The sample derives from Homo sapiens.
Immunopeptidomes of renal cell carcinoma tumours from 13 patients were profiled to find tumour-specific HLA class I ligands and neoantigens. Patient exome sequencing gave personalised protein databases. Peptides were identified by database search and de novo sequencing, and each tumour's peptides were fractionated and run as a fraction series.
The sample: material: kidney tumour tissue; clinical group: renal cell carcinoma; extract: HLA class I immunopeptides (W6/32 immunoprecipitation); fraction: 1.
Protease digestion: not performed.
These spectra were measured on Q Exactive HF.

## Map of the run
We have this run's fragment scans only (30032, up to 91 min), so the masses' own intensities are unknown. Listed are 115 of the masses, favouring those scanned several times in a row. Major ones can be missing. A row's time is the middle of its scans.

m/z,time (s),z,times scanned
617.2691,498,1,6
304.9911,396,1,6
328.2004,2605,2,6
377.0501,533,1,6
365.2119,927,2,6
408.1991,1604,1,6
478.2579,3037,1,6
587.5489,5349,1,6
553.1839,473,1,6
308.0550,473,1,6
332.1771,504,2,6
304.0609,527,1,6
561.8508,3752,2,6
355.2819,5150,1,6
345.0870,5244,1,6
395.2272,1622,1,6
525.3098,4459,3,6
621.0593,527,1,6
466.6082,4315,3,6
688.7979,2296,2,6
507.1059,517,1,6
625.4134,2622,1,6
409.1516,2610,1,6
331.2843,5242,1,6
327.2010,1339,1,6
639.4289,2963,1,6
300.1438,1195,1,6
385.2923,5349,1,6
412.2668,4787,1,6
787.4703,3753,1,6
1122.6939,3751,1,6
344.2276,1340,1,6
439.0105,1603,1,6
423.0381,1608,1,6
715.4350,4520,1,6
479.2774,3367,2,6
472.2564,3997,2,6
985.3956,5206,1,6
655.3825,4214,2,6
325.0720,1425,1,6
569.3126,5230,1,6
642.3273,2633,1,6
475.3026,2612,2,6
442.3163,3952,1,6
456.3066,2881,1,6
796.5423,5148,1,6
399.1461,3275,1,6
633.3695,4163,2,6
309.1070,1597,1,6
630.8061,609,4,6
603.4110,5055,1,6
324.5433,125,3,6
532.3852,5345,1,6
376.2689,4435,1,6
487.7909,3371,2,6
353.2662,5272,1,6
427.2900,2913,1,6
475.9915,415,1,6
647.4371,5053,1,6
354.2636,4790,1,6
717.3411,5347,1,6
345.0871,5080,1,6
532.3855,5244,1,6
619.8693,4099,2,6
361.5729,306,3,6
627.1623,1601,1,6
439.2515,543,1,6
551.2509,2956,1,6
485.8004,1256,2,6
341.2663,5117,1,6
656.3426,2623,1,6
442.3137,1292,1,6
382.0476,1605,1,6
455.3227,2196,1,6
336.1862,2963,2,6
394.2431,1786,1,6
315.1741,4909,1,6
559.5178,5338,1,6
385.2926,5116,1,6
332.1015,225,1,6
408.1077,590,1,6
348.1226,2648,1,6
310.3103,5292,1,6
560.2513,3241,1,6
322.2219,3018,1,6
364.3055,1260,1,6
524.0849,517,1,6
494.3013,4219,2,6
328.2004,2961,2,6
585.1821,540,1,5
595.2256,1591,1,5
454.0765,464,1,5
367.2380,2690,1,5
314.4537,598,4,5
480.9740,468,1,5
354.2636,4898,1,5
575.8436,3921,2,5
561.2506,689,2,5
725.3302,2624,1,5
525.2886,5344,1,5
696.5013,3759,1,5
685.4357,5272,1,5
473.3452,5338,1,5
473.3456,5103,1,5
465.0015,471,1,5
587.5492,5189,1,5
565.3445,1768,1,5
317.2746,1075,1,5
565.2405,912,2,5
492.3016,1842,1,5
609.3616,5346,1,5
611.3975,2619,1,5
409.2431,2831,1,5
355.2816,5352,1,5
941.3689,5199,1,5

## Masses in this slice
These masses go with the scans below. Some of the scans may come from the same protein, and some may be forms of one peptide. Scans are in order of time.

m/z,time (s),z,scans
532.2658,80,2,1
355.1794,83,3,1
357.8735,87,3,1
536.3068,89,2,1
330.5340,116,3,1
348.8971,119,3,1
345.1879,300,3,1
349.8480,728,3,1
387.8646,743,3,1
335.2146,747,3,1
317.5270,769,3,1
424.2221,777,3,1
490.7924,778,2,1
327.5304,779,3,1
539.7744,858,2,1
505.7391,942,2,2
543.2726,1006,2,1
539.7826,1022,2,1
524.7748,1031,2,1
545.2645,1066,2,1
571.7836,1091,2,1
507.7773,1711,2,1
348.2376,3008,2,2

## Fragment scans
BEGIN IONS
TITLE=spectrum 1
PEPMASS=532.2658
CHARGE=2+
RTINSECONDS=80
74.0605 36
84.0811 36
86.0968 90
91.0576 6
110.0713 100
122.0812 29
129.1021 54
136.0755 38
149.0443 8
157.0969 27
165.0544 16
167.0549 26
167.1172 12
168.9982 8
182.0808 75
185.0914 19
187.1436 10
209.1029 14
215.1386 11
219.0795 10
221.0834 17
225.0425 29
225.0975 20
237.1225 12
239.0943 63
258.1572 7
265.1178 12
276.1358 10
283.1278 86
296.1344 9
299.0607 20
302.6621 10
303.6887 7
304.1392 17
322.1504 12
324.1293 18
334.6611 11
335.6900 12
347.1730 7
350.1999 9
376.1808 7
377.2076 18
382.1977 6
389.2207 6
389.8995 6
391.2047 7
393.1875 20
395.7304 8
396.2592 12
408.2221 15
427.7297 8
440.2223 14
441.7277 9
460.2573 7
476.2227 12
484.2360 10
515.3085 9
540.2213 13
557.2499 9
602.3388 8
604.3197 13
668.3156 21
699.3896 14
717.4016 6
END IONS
Hits:
* PSHAM[Oxidation]KITY 0.99
From: U2 small nuclear ribonucleoprotein B'' (SNRPB2, P08579)
Fragment annotation: 182.0808 (y1), 283.1278 (y2), 440.2223 (y7^2+), 185.0914 (b2), 322.1504 (b3), 393.1875 (b4), 540.2213 (b5), 668.3156 (b6), 334.6611 (b6^2+), 391.2047 (b7^2+), 441.7277 (b8^2+), 265.1178 (y2-H2O), 408.2221 (y7-CH4SO^2+), 304.1392 (b3-H2O), 476.2227 (b5-CH4SO), 604.3197 (b6-CH4SO), 717.4016 (b7-CH4SO), 382.1977 (b7-H2O^2+), 157.0969 (a2), 187.1436 (internal-IT-CO), 209.1029 (internal-HA), 215.1386 (internal-IT), 219.0795 (internal-AM[Oxidation]), 225.0975 (internal-SH), 276.1358 (internal-M[Oxidation]K), 296.1344 (internal-SHA), 347.1730 (internal-AM[Oxidation]K), 389.2207 (internal-M[Oxidation]KI), 460.2573 (internal-AM[Oxidation]KI), 484.2360 (internal-HAM[Oxidation]K), 74.0605 (imm. T), 84.0811 (imm. K-NH3), 86.0968 (imm. L/I), 110.0713 (imm. H), 136.0755 (imm. Y)

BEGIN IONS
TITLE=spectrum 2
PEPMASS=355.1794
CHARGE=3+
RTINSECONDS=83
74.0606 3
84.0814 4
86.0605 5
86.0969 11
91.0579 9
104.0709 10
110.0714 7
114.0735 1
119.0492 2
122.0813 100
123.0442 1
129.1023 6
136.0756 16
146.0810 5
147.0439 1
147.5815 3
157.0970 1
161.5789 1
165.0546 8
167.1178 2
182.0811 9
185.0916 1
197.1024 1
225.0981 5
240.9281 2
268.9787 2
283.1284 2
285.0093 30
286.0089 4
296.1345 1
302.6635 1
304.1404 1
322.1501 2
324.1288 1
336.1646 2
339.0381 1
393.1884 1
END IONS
The same neutral mass as scan 1, in a different charge state and at about the same time. Shared peaks include that scan's b2, b3, b4, y1 and y2.
Hits:
* PSHAM[Oxidation]KITY 0.99
From: U2 small nuclear ribonucleoprotein B'' (SNRPB2, P08579)
Fragment annotation: 182.0811 (y1), 283.1284 (y2), 185.0916 (b2), 322.1501 (b3), 161.5789 (b3^2+), 393.1884 (b4), 304.1404 (b3-H2O), 157.0970 (a2), 296.1345 (internal-SHA), 74.0606 (imm. T), 84.0814 (imm. K-NH3), 86.0969 (imm. L/I), 110.0714 (imm. H), 136.0756 (imm. Y)

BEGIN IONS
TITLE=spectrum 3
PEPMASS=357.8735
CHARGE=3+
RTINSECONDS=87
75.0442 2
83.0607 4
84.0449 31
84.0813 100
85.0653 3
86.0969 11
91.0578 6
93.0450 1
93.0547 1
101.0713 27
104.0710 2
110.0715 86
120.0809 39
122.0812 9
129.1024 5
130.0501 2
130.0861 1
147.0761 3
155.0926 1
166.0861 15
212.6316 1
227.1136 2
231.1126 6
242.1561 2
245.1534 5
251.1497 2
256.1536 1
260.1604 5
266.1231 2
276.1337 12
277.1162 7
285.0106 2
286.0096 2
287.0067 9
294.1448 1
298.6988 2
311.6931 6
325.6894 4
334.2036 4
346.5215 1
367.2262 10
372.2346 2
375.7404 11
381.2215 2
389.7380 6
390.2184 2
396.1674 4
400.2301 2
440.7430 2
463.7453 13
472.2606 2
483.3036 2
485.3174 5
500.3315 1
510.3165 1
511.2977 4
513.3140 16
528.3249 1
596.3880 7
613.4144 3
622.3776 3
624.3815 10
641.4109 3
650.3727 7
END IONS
Hits:
* KSRGVLHQF 0.99
From: Adenylate kinase 4, mitochondrial (AK4, P27144)
Fragment annotation: 166.0861 (y1), 294.1448 (y2), 472.2606 (y8^2+), 372.2346 (b3), 528.3249 (b5), 641.4109 (b6), 389.7380 (b7^2+), 276.1337 (y2-H2O), 277.1162 (y2-NH3), 463.7453 (y8-NH3^2+), 510.3165 (b5-H2O), 511.2977 (b5-NH3), 256.1536 (b5-NH3^2+), 624.3815 (b6-NH3), 381.2215 (b7-NH3^2+), 500.3315 (a5), 613.4144 (a6), 400.2301 (internal-SRGV), 84.0449 (imm. Q-NH3), 84.0813 (imm. K-NH3), 86.0969 (imm. L/I), 101.0713 (imm. Q), 110.0715 (imm. H), 120.0809 (imm. F)

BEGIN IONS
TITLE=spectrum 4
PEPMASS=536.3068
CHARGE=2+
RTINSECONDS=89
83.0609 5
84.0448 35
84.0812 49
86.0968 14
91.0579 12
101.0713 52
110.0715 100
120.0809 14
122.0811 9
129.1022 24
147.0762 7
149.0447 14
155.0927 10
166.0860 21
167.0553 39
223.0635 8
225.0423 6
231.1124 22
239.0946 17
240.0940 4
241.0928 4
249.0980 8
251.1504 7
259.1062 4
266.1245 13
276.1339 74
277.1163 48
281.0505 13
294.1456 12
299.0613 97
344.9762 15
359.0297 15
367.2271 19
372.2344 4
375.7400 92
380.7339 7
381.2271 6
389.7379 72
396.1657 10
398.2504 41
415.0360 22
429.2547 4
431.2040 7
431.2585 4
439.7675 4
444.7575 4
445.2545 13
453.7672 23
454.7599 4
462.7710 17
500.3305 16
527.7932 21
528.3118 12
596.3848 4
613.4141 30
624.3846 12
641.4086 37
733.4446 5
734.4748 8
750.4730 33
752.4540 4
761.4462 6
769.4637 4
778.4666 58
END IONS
Same neutral mass as scan 3, at another charge and at about the same time. Shared peaks include scan 3's b3, b6, b7^2+, y1 and y2.
Hits:
* KSRGVLHQF 0.99
From: Adenylate kinase 4, mitochondrial (AK4, P27144)
Fragment annotation: 166.0860 (y1), 294.1456 (y2), 431.2040 (y3), 372.2344 (b3), 429.2547 (b4), 641.4086 (b6), 778.4666 (b7), 389.7379 (b7^2+), 453.7672 (b8^2+), 276.1339 (y2-H2O), 277.1163 (y2-NH3), 624.3846 (b6-NH3), 761.4462 (b7-NH3), 380.7339 (b7-H2O^2+), 381.2271 (b7-NH3^2+), 444.7575 (b8-H2O^2+), 445.2545 (b8-NH3^2+), 613.4141 (a6), 750.4730 (a7), 527.7932 (prec-NH3^2+), 84.0448 (imm. Q-NH3), 84.0812 (imm. K-NH3), 86.0968 (imm. L/I), 101.0713 (imm. Q), 110.0715 (imm. H), 120.0809 (imm. F)

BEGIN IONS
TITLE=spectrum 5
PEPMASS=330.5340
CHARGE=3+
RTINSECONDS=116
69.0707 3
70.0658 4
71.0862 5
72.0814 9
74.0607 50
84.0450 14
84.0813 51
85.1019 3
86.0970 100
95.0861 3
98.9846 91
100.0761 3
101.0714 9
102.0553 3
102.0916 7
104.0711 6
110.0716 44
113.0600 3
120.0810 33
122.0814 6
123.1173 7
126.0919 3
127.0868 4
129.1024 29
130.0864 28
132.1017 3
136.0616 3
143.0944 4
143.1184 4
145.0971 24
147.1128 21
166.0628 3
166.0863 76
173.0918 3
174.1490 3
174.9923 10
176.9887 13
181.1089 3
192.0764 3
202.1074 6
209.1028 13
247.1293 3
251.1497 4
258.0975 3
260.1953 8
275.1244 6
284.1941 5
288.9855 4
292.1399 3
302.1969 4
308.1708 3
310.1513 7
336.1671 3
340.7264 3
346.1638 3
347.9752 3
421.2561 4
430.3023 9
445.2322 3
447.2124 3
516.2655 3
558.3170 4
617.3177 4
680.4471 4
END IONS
Hits:
* TAHHLGLLK 0.99
From: Developmentally-regulated GTP-binding protein 1 (DRG1, Q9Y295)
Fragment annotation: 147.1128 (y1), 74.0607 (y1^2+), 260.1953 (y2), 430.3023 (y4), 680.4471 (y6), 340.7264 (y6^2+), 173.0918 (b2), 310.1513 (b3), 447.2124 (b4), 617.3177 (b6), 129.1024 (y1-H2O), 130.0864 (y1-NH3), 292.1399 (b3-H2O), 145.0971 (a2), 308.1708 (internal-HLG), 346.1638 (internal-AHH), 421.2561 (internal-HLGL), 445.2322 (internal-HHLG), 84.0813 (imm. K-NH3), 86.0970 (imm. L/I), 110.0716 (imm. H)

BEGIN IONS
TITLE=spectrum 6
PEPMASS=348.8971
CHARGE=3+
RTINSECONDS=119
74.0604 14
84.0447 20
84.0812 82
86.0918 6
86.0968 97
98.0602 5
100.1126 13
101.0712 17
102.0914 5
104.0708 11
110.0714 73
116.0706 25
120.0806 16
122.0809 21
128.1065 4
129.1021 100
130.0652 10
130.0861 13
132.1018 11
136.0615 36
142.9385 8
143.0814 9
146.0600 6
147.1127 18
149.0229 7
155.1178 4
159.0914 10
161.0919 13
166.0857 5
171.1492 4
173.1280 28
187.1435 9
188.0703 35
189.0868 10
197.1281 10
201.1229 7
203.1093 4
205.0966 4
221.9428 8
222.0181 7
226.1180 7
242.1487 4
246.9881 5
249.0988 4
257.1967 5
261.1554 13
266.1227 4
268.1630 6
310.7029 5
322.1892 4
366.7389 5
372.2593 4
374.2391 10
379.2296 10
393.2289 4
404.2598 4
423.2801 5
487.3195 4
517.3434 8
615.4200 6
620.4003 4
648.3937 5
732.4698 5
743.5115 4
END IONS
Hits:
* STLKKLLNK 0.99
From: Choline transporter-like protein 2 (SLC44A2, Q8IWA5)
Fragment annotation: 147.1127 (y1), 74.0604 (y1^2+), 261.1554 (y2), 374.2391 (y3), 487.3195 (y4), 615.4200 (y5), 743.5115 (y6), 372.2593 (y6^2+), 189.0868 (b2), 129.1021 (y1-H2O), 130.0861 (y1-NH3), 161.0919 (a2), 84.0812 (imm. K-NH3), 86.0968 (imm. L/I)

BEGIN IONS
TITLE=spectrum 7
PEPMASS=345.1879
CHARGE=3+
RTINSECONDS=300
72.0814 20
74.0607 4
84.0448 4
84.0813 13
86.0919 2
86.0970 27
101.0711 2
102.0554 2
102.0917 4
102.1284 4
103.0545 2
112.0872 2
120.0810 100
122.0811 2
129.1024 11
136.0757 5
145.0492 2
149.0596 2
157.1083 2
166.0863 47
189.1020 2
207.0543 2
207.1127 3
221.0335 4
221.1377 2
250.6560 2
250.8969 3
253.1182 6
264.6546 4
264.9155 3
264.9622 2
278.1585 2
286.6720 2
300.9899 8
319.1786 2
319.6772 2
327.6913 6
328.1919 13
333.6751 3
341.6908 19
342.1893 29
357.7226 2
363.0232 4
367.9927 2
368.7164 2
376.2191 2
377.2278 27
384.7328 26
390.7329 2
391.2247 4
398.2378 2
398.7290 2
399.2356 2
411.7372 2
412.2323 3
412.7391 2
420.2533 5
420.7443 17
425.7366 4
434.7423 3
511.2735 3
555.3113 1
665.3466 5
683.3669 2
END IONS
Hits:
* RQRSPGVSF 0.95
From: Solute carrier family 38 member 6 (SLC38A6, Q8IZM9)
Fragment annotation: 166.0863 (y1), 253.1182 (y2), 221.1377 (b3^2+), 264.6546 (b4^2+), 341.6908 (b6^2+), 391.2247 (b7^2+), 434.7423 (b8^2+), 511.2735 (b4-NH3), 665.3466 (b6-NH3), 425.7366 (b8-H2O^2+), 72.0814 (imm. V), 84.0448 (imm. Q-NH3), 101.0711 (imm. Q), 112.0872 (imm. R-NH3), 120.0810 (imm. F)

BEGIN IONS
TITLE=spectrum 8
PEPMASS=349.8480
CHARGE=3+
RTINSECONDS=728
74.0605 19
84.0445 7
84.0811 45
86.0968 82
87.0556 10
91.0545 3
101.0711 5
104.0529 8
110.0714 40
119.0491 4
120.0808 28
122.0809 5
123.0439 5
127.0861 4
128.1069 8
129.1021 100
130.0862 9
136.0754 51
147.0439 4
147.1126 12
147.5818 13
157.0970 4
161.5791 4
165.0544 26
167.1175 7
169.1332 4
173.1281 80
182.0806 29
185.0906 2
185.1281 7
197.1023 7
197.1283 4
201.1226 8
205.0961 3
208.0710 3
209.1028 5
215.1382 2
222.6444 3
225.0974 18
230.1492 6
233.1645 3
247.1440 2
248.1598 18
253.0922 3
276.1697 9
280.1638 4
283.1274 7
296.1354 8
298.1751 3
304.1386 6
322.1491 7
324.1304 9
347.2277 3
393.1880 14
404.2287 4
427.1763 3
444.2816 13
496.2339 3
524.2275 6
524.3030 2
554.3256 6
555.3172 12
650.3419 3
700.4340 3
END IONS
Compared with scan 2, this peptide measures about 15.99 Da lighter. Shared peaks include scan 2's b2, b3, b3^2+, b4, y1 and y2.
Hits:
* PSHAMKITY 0.99
From: U2 small nuclear ribonucleoprotein B'' (SNRPB2, P08579)
Fragment annotation: 182.0806 (y1), 283.1274 (y2), 524.3030 (y4), 185.0906 (b2), 322.1491 (b3), 161.5791 (b3^2+), 393.1880 (b4), 524.2275 (b5), 304.1386 (b3-H2O), 157.0970 (a2), 496.2339 (a5), 296.1354 (internal-SHA), 427.1763 (internal-SHAM), 74.0605 (imm. T), 84.0811 (imm. K-NH3), 86.0968 (imm. L/I), 104.0529 (imm. M), 110.0714 (imm. H), 136.0754 (imm. Y)

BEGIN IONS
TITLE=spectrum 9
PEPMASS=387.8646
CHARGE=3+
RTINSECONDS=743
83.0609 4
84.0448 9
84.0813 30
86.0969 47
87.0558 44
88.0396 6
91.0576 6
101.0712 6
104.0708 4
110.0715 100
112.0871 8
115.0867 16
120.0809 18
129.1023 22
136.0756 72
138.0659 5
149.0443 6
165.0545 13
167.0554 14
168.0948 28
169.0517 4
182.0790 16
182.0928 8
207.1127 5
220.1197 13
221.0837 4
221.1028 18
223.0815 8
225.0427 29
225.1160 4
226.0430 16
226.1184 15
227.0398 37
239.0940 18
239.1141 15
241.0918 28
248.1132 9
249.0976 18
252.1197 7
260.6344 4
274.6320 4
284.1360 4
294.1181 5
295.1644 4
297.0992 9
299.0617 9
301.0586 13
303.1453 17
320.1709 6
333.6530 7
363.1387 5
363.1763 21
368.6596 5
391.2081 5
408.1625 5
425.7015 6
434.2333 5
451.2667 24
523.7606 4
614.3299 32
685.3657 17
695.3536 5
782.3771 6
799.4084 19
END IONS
Hits:
* PQHNAYRLY 0.99
From: E3 ubiquitin-protein ligase TRIM8 (TRIM8, Q9BZR9)
Fragment annotation: 182.0790 (y1), 295.1644 (y2), 451.2667 (y3), 614.3299 (y4), 685.3657 (y5), 799.4084 (y6), 226.1184 (b2), 363.1763 (b3), 182.0928 (b3^2+), 239.1141 (b4^2+), 274.6320 (b5^2+), 434.2333 (y3-NH3), 782.3771 (y6-NH3), 425.7015 (b7-NH3^2+), 320.1709 (internal-YR), 391.2081 (internal-AYR), 84.0448 (imm. Q-NH3), 86.0969 (imm. L/I), 87.0558 (imm. N), 101.0712 (imm. Q), 110.0715 (imm. H), 112.0871 (imm. R-NH3), 136.0756 (imm. Y)

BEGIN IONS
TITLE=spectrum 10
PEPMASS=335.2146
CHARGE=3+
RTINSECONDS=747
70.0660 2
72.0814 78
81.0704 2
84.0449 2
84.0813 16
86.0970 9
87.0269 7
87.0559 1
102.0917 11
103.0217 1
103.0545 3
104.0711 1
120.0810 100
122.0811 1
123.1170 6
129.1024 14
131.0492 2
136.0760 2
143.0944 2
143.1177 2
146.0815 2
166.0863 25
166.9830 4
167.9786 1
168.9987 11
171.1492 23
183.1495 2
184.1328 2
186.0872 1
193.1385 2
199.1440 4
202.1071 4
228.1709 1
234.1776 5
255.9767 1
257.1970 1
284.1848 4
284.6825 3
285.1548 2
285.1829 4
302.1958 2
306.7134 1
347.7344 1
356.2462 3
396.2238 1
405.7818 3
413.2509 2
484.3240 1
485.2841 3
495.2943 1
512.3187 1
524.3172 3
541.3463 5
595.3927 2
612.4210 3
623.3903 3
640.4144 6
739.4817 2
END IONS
Hits:
* VVKKVNAVF 0.65
* another sequence or form 0.35
From: Peroxisomal multifunctional enzyme type 2 (HSD17B4, P51659), if the peptide is right
Fragment annotation: 166.0863 (y1), 199.1440 (b2), 228.1709 (b4^2+), 739.4817 (b7), 171.1492 (a2), 186.0872 (internal-NA), 257.1970 (internal-KK), 285.1548 (internal-VNA), 413.2509 (internal-KVNA), 72.0814 (imm. V), 84.0813 (imm. K-NH3), 87.0559 (imm. N), 120.0810 (imm. F)

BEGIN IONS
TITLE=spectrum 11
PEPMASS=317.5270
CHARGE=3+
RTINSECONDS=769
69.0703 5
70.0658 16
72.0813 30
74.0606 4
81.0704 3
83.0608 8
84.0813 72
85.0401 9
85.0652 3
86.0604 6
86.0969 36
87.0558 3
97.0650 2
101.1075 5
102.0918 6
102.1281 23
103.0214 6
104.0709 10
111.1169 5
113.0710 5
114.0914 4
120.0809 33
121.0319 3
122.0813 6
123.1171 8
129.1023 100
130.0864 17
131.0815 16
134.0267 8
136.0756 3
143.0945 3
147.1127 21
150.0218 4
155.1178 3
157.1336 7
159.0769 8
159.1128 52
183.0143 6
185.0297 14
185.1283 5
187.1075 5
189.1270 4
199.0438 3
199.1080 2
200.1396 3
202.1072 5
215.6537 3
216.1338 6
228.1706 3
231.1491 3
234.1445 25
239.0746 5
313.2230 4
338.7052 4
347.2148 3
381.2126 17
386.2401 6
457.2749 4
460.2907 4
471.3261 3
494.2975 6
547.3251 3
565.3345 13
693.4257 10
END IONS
Hits:
* ASVKAIFSK 0.99
From: Sister chromatid cohesion protein PDS5 homolog B (PDS5B, Q9NTI5)
Fragment annotation: 147.1127 (y1), 74.0606 (y1^2+), 234.1445 (y2), 381.2126 (y3), 494.2975 (y4), 565.3345 (y5), 693.4257 (y6), 347.2148 (y6^2+), 159.0769 (b2), 386.2401 (b4), 457.2749 (b5), 129.1023 (y1-H2O), 130.0864 (y1-NH3), 216.1338 (y2-H2O), 547.3251 (y5-H2O), 338.7052 (y6-NH3^2+), 131.0815 (a2), 313.2230 (internal-KAI), 460.2907 (internal-KAIF), 72.0813 (imm. V), 84.0813 (imm. K-NH3), 86.0969 (imm. L/I), 101.1075 (imm. K), 120.0809 (imm. F)

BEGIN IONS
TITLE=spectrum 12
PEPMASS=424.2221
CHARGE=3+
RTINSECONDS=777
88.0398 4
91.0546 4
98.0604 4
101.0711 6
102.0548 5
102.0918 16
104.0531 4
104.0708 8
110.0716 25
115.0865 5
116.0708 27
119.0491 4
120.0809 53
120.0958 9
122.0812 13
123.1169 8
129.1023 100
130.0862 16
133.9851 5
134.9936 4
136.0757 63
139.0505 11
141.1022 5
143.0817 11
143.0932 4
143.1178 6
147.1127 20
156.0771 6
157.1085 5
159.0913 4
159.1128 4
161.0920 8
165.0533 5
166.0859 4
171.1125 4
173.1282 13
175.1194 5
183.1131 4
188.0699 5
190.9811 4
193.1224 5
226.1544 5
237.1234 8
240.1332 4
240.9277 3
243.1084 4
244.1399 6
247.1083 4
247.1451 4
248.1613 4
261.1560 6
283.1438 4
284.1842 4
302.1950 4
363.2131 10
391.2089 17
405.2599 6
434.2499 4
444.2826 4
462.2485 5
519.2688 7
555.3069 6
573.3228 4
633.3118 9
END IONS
Hits:
* RSFAGNLNTYK 0.99
From: ATP-dependent 6-phosphofructokinase, platelet type (PFKP, Q01813)
Fragment annotation: 147.1127 (y1), 244.1399 (b2), 391.2089 (b3), 462.2485 (b4), 519.2688 (b5), 633.3118 (b6), 129.1023 (y1-H2O), 130.0862 (y1-NH3), 363.2131 (a3), 434.2499 (a4), 243.1084 (internal-AGN), 120.0809 (imm. F), 136.0757 (imm. Y)

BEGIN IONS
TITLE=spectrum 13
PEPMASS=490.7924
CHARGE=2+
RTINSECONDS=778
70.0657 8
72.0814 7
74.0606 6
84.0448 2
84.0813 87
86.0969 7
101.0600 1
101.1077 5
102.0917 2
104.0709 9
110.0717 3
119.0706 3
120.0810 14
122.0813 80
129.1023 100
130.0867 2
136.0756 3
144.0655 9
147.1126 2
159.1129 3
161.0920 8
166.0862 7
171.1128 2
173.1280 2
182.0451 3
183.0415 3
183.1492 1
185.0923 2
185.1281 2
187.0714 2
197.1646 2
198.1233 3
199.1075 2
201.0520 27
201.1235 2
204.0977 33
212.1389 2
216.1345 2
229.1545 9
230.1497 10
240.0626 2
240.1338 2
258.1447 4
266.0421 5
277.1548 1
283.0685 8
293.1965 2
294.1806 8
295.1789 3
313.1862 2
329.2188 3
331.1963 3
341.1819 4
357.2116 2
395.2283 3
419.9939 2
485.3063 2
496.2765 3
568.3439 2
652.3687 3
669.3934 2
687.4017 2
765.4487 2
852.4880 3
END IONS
Hits:
* KSLGVTTKF 0.90
From: Lysophospholipase-like protein 1 (LYPLAL1, Q5VWZ2)
Fragment annotation: 166.0862 (y1), 294.1806 (y2), 395.2283 (y3), 496.2765 (y4), 652.3687 (y6), 765.4487 (y7), 852.4880 (y8), 216.1345 (b2), 329.2188 (b3), 485.3063 (b5), 687.4017 (b7), 277.1548 (y2-NH3), 198.1233 (b2-H2O), 199.1075 (b2-NH3), 568.3439 (b6-H2O), 669.3934 (b7-H2O), 101.1077 (a1), 72.0814 (imm. V), 74.0606 (imm. T), 84.0813 (imm. K-NH3), 86.0969 (imm. L/I), 120.0810 (imm. F)

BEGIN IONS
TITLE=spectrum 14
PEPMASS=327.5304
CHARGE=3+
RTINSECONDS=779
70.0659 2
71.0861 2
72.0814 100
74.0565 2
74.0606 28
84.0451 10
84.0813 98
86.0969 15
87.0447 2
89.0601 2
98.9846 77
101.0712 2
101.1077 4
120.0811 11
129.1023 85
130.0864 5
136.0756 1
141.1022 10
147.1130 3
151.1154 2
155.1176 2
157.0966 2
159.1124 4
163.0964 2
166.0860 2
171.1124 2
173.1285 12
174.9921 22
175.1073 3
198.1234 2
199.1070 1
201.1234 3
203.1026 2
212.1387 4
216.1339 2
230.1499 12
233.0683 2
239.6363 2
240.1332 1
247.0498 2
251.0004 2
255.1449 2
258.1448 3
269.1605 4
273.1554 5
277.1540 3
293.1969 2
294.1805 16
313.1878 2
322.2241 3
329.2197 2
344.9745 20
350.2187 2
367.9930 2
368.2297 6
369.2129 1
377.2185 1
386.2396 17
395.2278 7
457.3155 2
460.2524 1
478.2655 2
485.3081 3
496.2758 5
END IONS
The same neutral mass as scan 13, in a different charge state and at about the same time. The peaks in common include scan 13's b2, b3, b5, y1, y2, y3 and y4.
Hits:
* KSLGVTTKF 0.99
From: Lysophospholipase-like protein 1 (LYPLAL1, Q5VWZ2)
Fragment annotation: 166.0860 (y1), 294.1805 (y2), 395.2278 (y3), 496.2758 (y4), 216.1339 (b2), 329.2197 (b3), 386.2396 (b4), 485.3081 (b5), 277.1540 (y2-NH3), 377.2185 (y3-H2O), 478.2655 (y4-H2O), 239.6363 (y4-H2O^2+), 198.1234 (b2-H2O), 199.1070 (b2-NH3), 368.2297 (b4-H2O), 369.2129 (b4-NH3), 101.1077 (a1), 457.3155 (a5), 240.1332 (internal-SLG-H2O), 258.1448 (internal-SLG), 72.0814 (imm. V), 74.0606 (imm. T), 84.0813 (imm. K-NH3), 86.0969 (imm. L/I), 120.0811 (imm. F)

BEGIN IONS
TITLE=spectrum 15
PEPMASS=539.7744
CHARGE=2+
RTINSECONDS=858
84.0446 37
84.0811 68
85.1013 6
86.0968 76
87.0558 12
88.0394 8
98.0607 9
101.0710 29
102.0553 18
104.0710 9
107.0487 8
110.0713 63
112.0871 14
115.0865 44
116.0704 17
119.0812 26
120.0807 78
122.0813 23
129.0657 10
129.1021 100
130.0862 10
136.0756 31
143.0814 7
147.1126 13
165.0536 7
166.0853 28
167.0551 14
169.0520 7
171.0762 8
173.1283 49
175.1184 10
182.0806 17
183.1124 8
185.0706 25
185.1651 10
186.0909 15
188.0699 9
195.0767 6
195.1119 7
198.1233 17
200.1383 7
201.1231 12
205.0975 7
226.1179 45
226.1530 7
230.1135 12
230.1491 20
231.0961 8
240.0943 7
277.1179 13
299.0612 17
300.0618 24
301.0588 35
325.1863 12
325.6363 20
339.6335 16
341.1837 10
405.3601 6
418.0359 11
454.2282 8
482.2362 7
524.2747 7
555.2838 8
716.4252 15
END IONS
Hits:
* PQVETKTEF 0.95
From: Raftlin-2 (RFTN2, Q52LD8)
Fragment annotation: 166.0853 (y1), 524.2747 (y4), 226.1179 (b2), 325.1863 (b3), 454.2282 (b4), 277.1179 (y2-H2O), 482.2362 (y8-H2O^2+), 198.1233 (a2), 84.0446 (imm. E-H2O), 84.0811 (imm. K-NH3), 101.0710 (imm. Q), 102.0553 (imm. E), 120.0807 (imm. F)

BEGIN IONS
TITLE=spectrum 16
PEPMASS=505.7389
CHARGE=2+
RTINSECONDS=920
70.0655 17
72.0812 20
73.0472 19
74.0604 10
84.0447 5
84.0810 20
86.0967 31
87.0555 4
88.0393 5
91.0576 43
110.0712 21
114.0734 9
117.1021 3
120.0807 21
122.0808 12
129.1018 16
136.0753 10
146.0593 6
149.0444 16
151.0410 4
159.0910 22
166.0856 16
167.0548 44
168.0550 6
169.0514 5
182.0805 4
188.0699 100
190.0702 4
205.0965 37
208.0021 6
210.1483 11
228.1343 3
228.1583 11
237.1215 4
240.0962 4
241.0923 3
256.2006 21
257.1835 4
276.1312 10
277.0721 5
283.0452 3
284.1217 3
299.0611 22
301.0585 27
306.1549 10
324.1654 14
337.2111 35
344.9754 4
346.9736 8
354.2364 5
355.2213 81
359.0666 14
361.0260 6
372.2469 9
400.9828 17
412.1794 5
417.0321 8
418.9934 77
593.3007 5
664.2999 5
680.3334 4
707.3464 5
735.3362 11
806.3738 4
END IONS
Hits:
* VSHPDAGAAW 0.90
From: Alpha-N-acetylglucosaminidase (NAGLU, P54802)
Fragment annotation: 205.0965 (y1), 276.1312 (y2), 324.1654 (b3), 664.2999 (b7), 735.3362 (b8), 806.3738 (b9), 306.1549 (b3-H2O), 707.3464 (a8), 70.0655 (imm. P), 72.0812 (imm. V), 88.0393 (imm. D), 110.0712 (imm. H), 159.0910 (imm. W)

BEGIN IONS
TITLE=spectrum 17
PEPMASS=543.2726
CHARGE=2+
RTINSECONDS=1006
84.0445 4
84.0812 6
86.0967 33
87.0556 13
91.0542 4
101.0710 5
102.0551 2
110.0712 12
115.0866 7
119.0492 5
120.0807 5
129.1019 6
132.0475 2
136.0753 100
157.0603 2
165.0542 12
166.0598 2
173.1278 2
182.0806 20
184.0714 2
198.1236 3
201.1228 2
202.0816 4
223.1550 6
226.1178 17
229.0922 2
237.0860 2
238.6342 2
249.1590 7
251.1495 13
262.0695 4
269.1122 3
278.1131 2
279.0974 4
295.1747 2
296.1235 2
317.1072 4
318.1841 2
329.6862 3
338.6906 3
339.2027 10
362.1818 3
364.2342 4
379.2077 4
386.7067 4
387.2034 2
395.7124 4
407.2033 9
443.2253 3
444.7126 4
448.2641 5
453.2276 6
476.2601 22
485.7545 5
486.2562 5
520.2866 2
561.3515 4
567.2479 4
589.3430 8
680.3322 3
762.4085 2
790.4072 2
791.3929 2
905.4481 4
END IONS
Hits:
* PQIHISNNY 0.99
From: Zinc finger protein 600 (ZNF600, Q6ZNG1) (or a close relative)
Fragment annotation: 182.0806 (y1), 296.1235 (y2), 226.1178 (b2), 339.2027 (b3), 476.2601 (b4), 238.6342 (b4^2+), 589.3430 (b5), 295.1747 (b5^2+), 338.6906 (b6^2+), 395.7124 (b7^2+), 278.1131 (y2-H2O), 279.0974 (y2-NH3), 329.6862 (b6-H2O^2+), 386.7067 (b7-H2O^2+), 387.2034 (b7-NH3^2+), 198.1236 (a2), 448.2641 (a4), 561.3515 (a5), 173.1278 (internal-IS-CO), 184.0714 (internal-SN-H2O), 201.1228 (internal-IS), 202.0816 (internal-SN), 223.1550 (internal-IH-CO), 229.0922 (internal-NN), 251.1495 (internal-IH), 364.2342 (internal-IHI), 379.2077 (internal-QIH), 84.0445 (imm. Q-NH3), 86.0967 (imm. L/I), 87.0556 (imm. N), 101.0710 (imm. Q), 110.0712 (imm. H), 136.0753 (imm. Y)

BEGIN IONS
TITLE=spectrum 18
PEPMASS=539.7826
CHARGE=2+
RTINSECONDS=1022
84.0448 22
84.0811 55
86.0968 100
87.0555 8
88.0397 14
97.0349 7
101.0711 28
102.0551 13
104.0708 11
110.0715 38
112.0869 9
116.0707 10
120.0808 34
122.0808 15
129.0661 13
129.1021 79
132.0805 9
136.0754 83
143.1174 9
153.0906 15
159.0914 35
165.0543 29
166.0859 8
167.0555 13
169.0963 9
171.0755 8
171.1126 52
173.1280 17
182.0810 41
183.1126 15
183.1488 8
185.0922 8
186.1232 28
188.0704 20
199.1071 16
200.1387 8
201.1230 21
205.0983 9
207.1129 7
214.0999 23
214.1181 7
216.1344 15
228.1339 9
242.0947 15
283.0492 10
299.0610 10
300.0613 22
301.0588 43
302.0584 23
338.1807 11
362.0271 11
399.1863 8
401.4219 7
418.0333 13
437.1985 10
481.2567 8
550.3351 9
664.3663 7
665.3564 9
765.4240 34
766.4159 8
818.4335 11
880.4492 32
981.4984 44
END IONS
Hits:
* PTDTNVIRY 0.50
* PTDTNVLRY 0.50
From: Tetratricopeptide repeat protein 9A (TTC9, Q92623) (or a close relative)
Fragment annotation, assuming the first: 182.0810 (y1), 338.1807 (y2), 550.3351 (y4), 765.4240 (y6), 880.4492 (y7), 981.4984 (y8), 199.1071 (b2), 171.1126 (a2), 86.0968 (imm. L/I), 87.0555 (imm. N), 88.0397 (imm. D), 112.0869 (imm. R-NH3), 136.0754 (imm. Y)

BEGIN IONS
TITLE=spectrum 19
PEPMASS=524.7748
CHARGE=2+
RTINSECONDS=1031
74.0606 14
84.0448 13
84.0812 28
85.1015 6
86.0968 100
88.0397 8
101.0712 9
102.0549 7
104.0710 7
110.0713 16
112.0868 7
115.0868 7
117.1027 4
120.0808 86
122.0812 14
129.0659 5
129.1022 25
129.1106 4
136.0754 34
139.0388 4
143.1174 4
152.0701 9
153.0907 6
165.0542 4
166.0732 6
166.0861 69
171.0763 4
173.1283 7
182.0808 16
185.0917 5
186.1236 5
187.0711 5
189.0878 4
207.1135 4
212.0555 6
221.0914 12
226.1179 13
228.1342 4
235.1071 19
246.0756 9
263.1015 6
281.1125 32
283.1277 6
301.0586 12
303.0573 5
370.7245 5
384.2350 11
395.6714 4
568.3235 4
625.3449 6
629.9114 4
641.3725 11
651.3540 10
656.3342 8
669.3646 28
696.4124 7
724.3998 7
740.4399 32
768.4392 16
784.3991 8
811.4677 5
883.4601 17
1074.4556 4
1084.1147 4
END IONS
Hits:
* VQRPSTVDF 0.99
From: Lysine-specific demethylase 2A (KDM2A, Q9Y2K7)
Fragment annotation: 166.0861 (y1), 281.1125 (y2), 228.1342 (b2), 384.2350 (b3), 568.3235 (b5), 669.3646 (b6), 768.4392 (b7), 883.4601 (b8), 263.1015 (y2-H2O), 651.3540 (b6-H2O), 641.3725 (a6), 740.4399 (a7), 74.0606 (imm. T), 84.0448 (imm. Q-NH3), 88.0397 (imm. D), 101.0712 (imm. Q), 112.0868 (imm. R-NH3), 120.0808 (imm. F)

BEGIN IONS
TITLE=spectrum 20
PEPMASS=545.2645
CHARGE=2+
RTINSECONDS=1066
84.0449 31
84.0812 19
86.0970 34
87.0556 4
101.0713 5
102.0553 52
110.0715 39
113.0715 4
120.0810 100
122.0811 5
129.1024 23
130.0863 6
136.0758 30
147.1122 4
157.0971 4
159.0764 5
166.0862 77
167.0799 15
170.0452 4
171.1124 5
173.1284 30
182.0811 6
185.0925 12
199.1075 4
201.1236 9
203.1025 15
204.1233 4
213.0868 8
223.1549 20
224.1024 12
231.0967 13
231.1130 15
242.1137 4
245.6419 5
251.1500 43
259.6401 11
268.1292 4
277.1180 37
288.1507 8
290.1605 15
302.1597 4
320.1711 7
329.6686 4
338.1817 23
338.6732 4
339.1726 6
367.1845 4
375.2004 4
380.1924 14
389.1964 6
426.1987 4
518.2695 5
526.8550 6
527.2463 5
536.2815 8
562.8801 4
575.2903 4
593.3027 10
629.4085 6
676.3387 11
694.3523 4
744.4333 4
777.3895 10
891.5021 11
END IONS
Hits:
* HLSPTGTTEF 0.99
From: Fibrinogen gamma chain (FGG, P02679)
Fragment annotation: 166.0862 (y1), 251.1500 (b2), 338.1817 (b3), 536.2815 (b5), 593.3027 (b6), 694.3523 (b7), 277.1180 (y2-H2O), 320.1711 (b3-H2O), 518.2695 (b5-H2O), 259.6401 (b5-H2O^2+), 575.2903 (b6-H2O), 288.1507 (b6-H2O^2+), 676.3387 (b7-H2O), 338.6732 (b7-H2O^2+), 777.3895 (b8-H2O), 389.1964 (b8-H2O^2+), 223.1549 (a2), 157.0971 (internal-SP-CO), 159.0764 (internal-TG), 167.0799 (internal-SP-H2O), 171.1124 (internal-PT-CO), 173.1284 (internal-LS-CO), 185.0925 (internal-SP), 199.1075 (internal-PT), 201.1236 (internal-LS), 203.1025 (internal-TT), 213.0868 (internal-TE-H2O), 231.0967 (internal-TE), 84.0449 (imm. E-H2O), 86.0970 (imm. L/I), 102.0553 (imm. E), 110.0715 (imm. H), 120.0810 (imm. F)

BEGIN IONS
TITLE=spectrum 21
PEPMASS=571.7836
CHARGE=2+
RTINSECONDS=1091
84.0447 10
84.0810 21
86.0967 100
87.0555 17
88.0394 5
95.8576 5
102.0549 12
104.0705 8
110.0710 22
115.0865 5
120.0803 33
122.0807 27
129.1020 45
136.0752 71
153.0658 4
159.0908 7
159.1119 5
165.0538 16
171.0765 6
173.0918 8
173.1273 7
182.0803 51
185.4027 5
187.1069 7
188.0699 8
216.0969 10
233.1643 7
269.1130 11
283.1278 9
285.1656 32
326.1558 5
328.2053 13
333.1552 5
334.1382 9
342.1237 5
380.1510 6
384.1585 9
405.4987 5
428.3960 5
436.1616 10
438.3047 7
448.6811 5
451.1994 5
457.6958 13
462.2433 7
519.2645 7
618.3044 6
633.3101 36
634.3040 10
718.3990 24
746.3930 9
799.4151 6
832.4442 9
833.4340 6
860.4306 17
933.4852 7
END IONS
Against scan 12, this peptide measures about 128.09 Da lighter. Shared peaks include that scan's b4, b5 and b6.
Hits:
* RSFAGNLNTY 0.95
From: ATP-dependent 6-phosphofructokinase, platelet type (PFKP, Q01813)
Fragment annotation: 182.0803 (y1), 283.1278 (y2), 462.2433 (b4), 519.2645 (b5), 633.3101 (b6), 746.3930 (b7), 860.4306 (b8), 718.3990 (a7), 832.4442 (a8), 216.0969 (internal-NT), 86.0967 (imm. L/I), 87.0555 (imm. N), 120.0803 (imm. F), 136.0752 (imm. Y)

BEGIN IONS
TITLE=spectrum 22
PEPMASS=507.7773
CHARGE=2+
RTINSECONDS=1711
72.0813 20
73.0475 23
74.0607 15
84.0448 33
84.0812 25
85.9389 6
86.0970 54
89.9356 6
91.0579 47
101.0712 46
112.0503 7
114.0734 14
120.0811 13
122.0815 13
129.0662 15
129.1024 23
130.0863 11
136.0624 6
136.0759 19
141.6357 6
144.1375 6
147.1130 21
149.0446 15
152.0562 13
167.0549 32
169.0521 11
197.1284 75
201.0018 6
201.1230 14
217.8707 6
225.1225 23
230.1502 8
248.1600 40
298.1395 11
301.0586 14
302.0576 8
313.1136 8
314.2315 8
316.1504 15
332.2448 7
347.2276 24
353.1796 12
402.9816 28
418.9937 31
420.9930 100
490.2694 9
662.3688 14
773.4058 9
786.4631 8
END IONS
Hits:
* [Gln->pyro-Glu]-QIQDSIVTK 0.99
From: Zinc finger protein 799 (ZNF799, Q96GE5) (or a close relative)
Fragment annotation: 147.1130 (y1), 248.1600 (y2), 347.2276 (y3), 662.3688 (y6), 225.1225 (b2), 353.1796 (b3), 129.1024 (y1-H2O), 130.0863 (y1-NH3), 230.1502 (y2-H2O), 773.4058 (y7-NH3), 84.0448 (a1), 197.1284 (a2), 298.1395 (internal-DSI-H2O), 316.1504 (internal-DSI), 72.0813 (imm. V), 74.0607 (imm. T), 84.0812 (imm. K-NH3), 86.0970 (imm. L/I), 101.0712 (imm. Q)

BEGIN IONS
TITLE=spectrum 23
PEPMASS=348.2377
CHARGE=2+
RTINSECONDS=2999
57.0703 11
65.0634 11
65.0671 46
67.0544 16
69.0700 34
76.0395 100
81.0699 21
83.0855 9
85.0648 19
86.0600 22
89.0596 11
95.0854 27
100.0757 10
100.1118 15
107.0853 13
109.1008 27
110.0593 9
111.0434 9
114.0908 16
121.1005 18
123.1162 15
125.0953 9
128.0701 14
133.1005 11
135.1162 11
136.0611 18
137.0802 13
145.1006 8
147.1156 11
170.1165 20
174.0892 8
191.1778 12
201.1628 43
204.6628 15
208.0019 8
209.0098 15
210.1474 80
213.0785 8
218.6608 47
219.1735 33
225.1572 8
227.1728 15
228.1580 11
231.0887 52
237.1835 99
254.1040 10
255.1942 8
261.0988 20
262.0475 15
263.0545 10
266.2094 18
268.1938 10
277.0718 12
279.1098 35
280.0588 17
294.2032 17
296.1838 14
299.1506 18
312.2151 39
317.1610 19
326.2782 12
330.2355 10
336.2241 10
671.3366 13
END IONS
Hits: no confident match

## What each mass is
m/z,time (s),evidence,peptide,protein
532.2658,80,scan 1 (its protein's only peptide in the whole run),PSHAM[Oxidation]KITY,SNRPB2 (rests on one peptide)
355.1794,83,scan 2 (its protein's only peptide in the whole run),PSHAM[Oxidation]KITY,SNRPB2 (rests on one peptide)
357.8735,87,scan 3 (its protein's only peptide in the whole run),KSRGVLHQF,AK4 (rests on one peptide)
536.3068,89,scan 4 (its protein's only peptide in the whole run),KSRGVLHQF,AK4 (rests on one peptide)
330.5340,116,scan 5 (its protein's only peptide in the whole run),TAHHLGLLK,DRG1 (rests on one peptide)
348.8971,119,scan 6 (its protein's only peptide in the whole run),STLKKLLNK,SLC44A2 (rests on one peptide)
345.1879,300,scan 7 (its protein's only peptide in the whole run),RQRSPGVSF,SLC38A6 (rests on one peptide)
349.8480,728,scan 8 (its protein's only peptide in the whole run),PSHAMKITY,SNRPB2 (rests on one peptide)
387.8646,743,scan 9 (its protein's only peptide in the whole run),PQHNAYRLY,TRIM8 (rests on one peptide)
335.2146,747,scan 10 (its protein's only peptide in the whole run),VVKKVNAVF (uncertain),"HSD17B4, if the peptide is right (rests on one peptide)"
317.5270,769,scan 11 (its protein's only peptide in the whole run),ASVKAIFSK,PDS5B (rests on one peptide)
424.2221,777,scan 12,RSFAGNLNTYK,PFKP
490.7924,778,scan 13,KSLGVTTKF,LYPLAL1
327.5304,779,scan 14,KSLGVTTKF,LYPLAL1
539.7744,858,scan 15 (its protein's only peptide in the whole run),PQVETKTEF,RFTN2 (rests on one peptide)
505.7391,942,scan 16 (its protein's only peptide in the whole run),VSHPDAGAAW,NAGLU (rests on one peptide)
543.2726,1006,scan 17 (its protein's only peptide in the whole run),PQIHISNNY,ZNF600 (or a close relative) (rests on one peptide)
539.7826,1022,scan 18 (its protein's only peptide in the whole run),PTDTNVIRY (I or L uncertain),TTC9 (or a close relative) (rests on one peptide)
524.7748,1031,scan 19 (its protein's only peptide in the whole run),VQRPSTVDF,KDM2A (rests on one peptide)
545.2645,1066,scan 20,HLSPTGTTEF,FGG
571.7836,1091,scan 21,RSFAGNLNTY,PFKP
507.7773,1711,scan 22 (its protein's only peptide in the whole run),[Gln->pyro-Glu]-QIQDSIVTK,ZNF799 (or a close relative) (rests on one peptide)
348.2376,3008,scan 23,not assigned,-

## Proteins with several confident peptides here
- Scans 12 and 21: 2 peptides of ATP-dependent 6-phosphofructokinase, platelet type (PFKP, Q01813). These scans cover residues 385-395 of its 784 residues.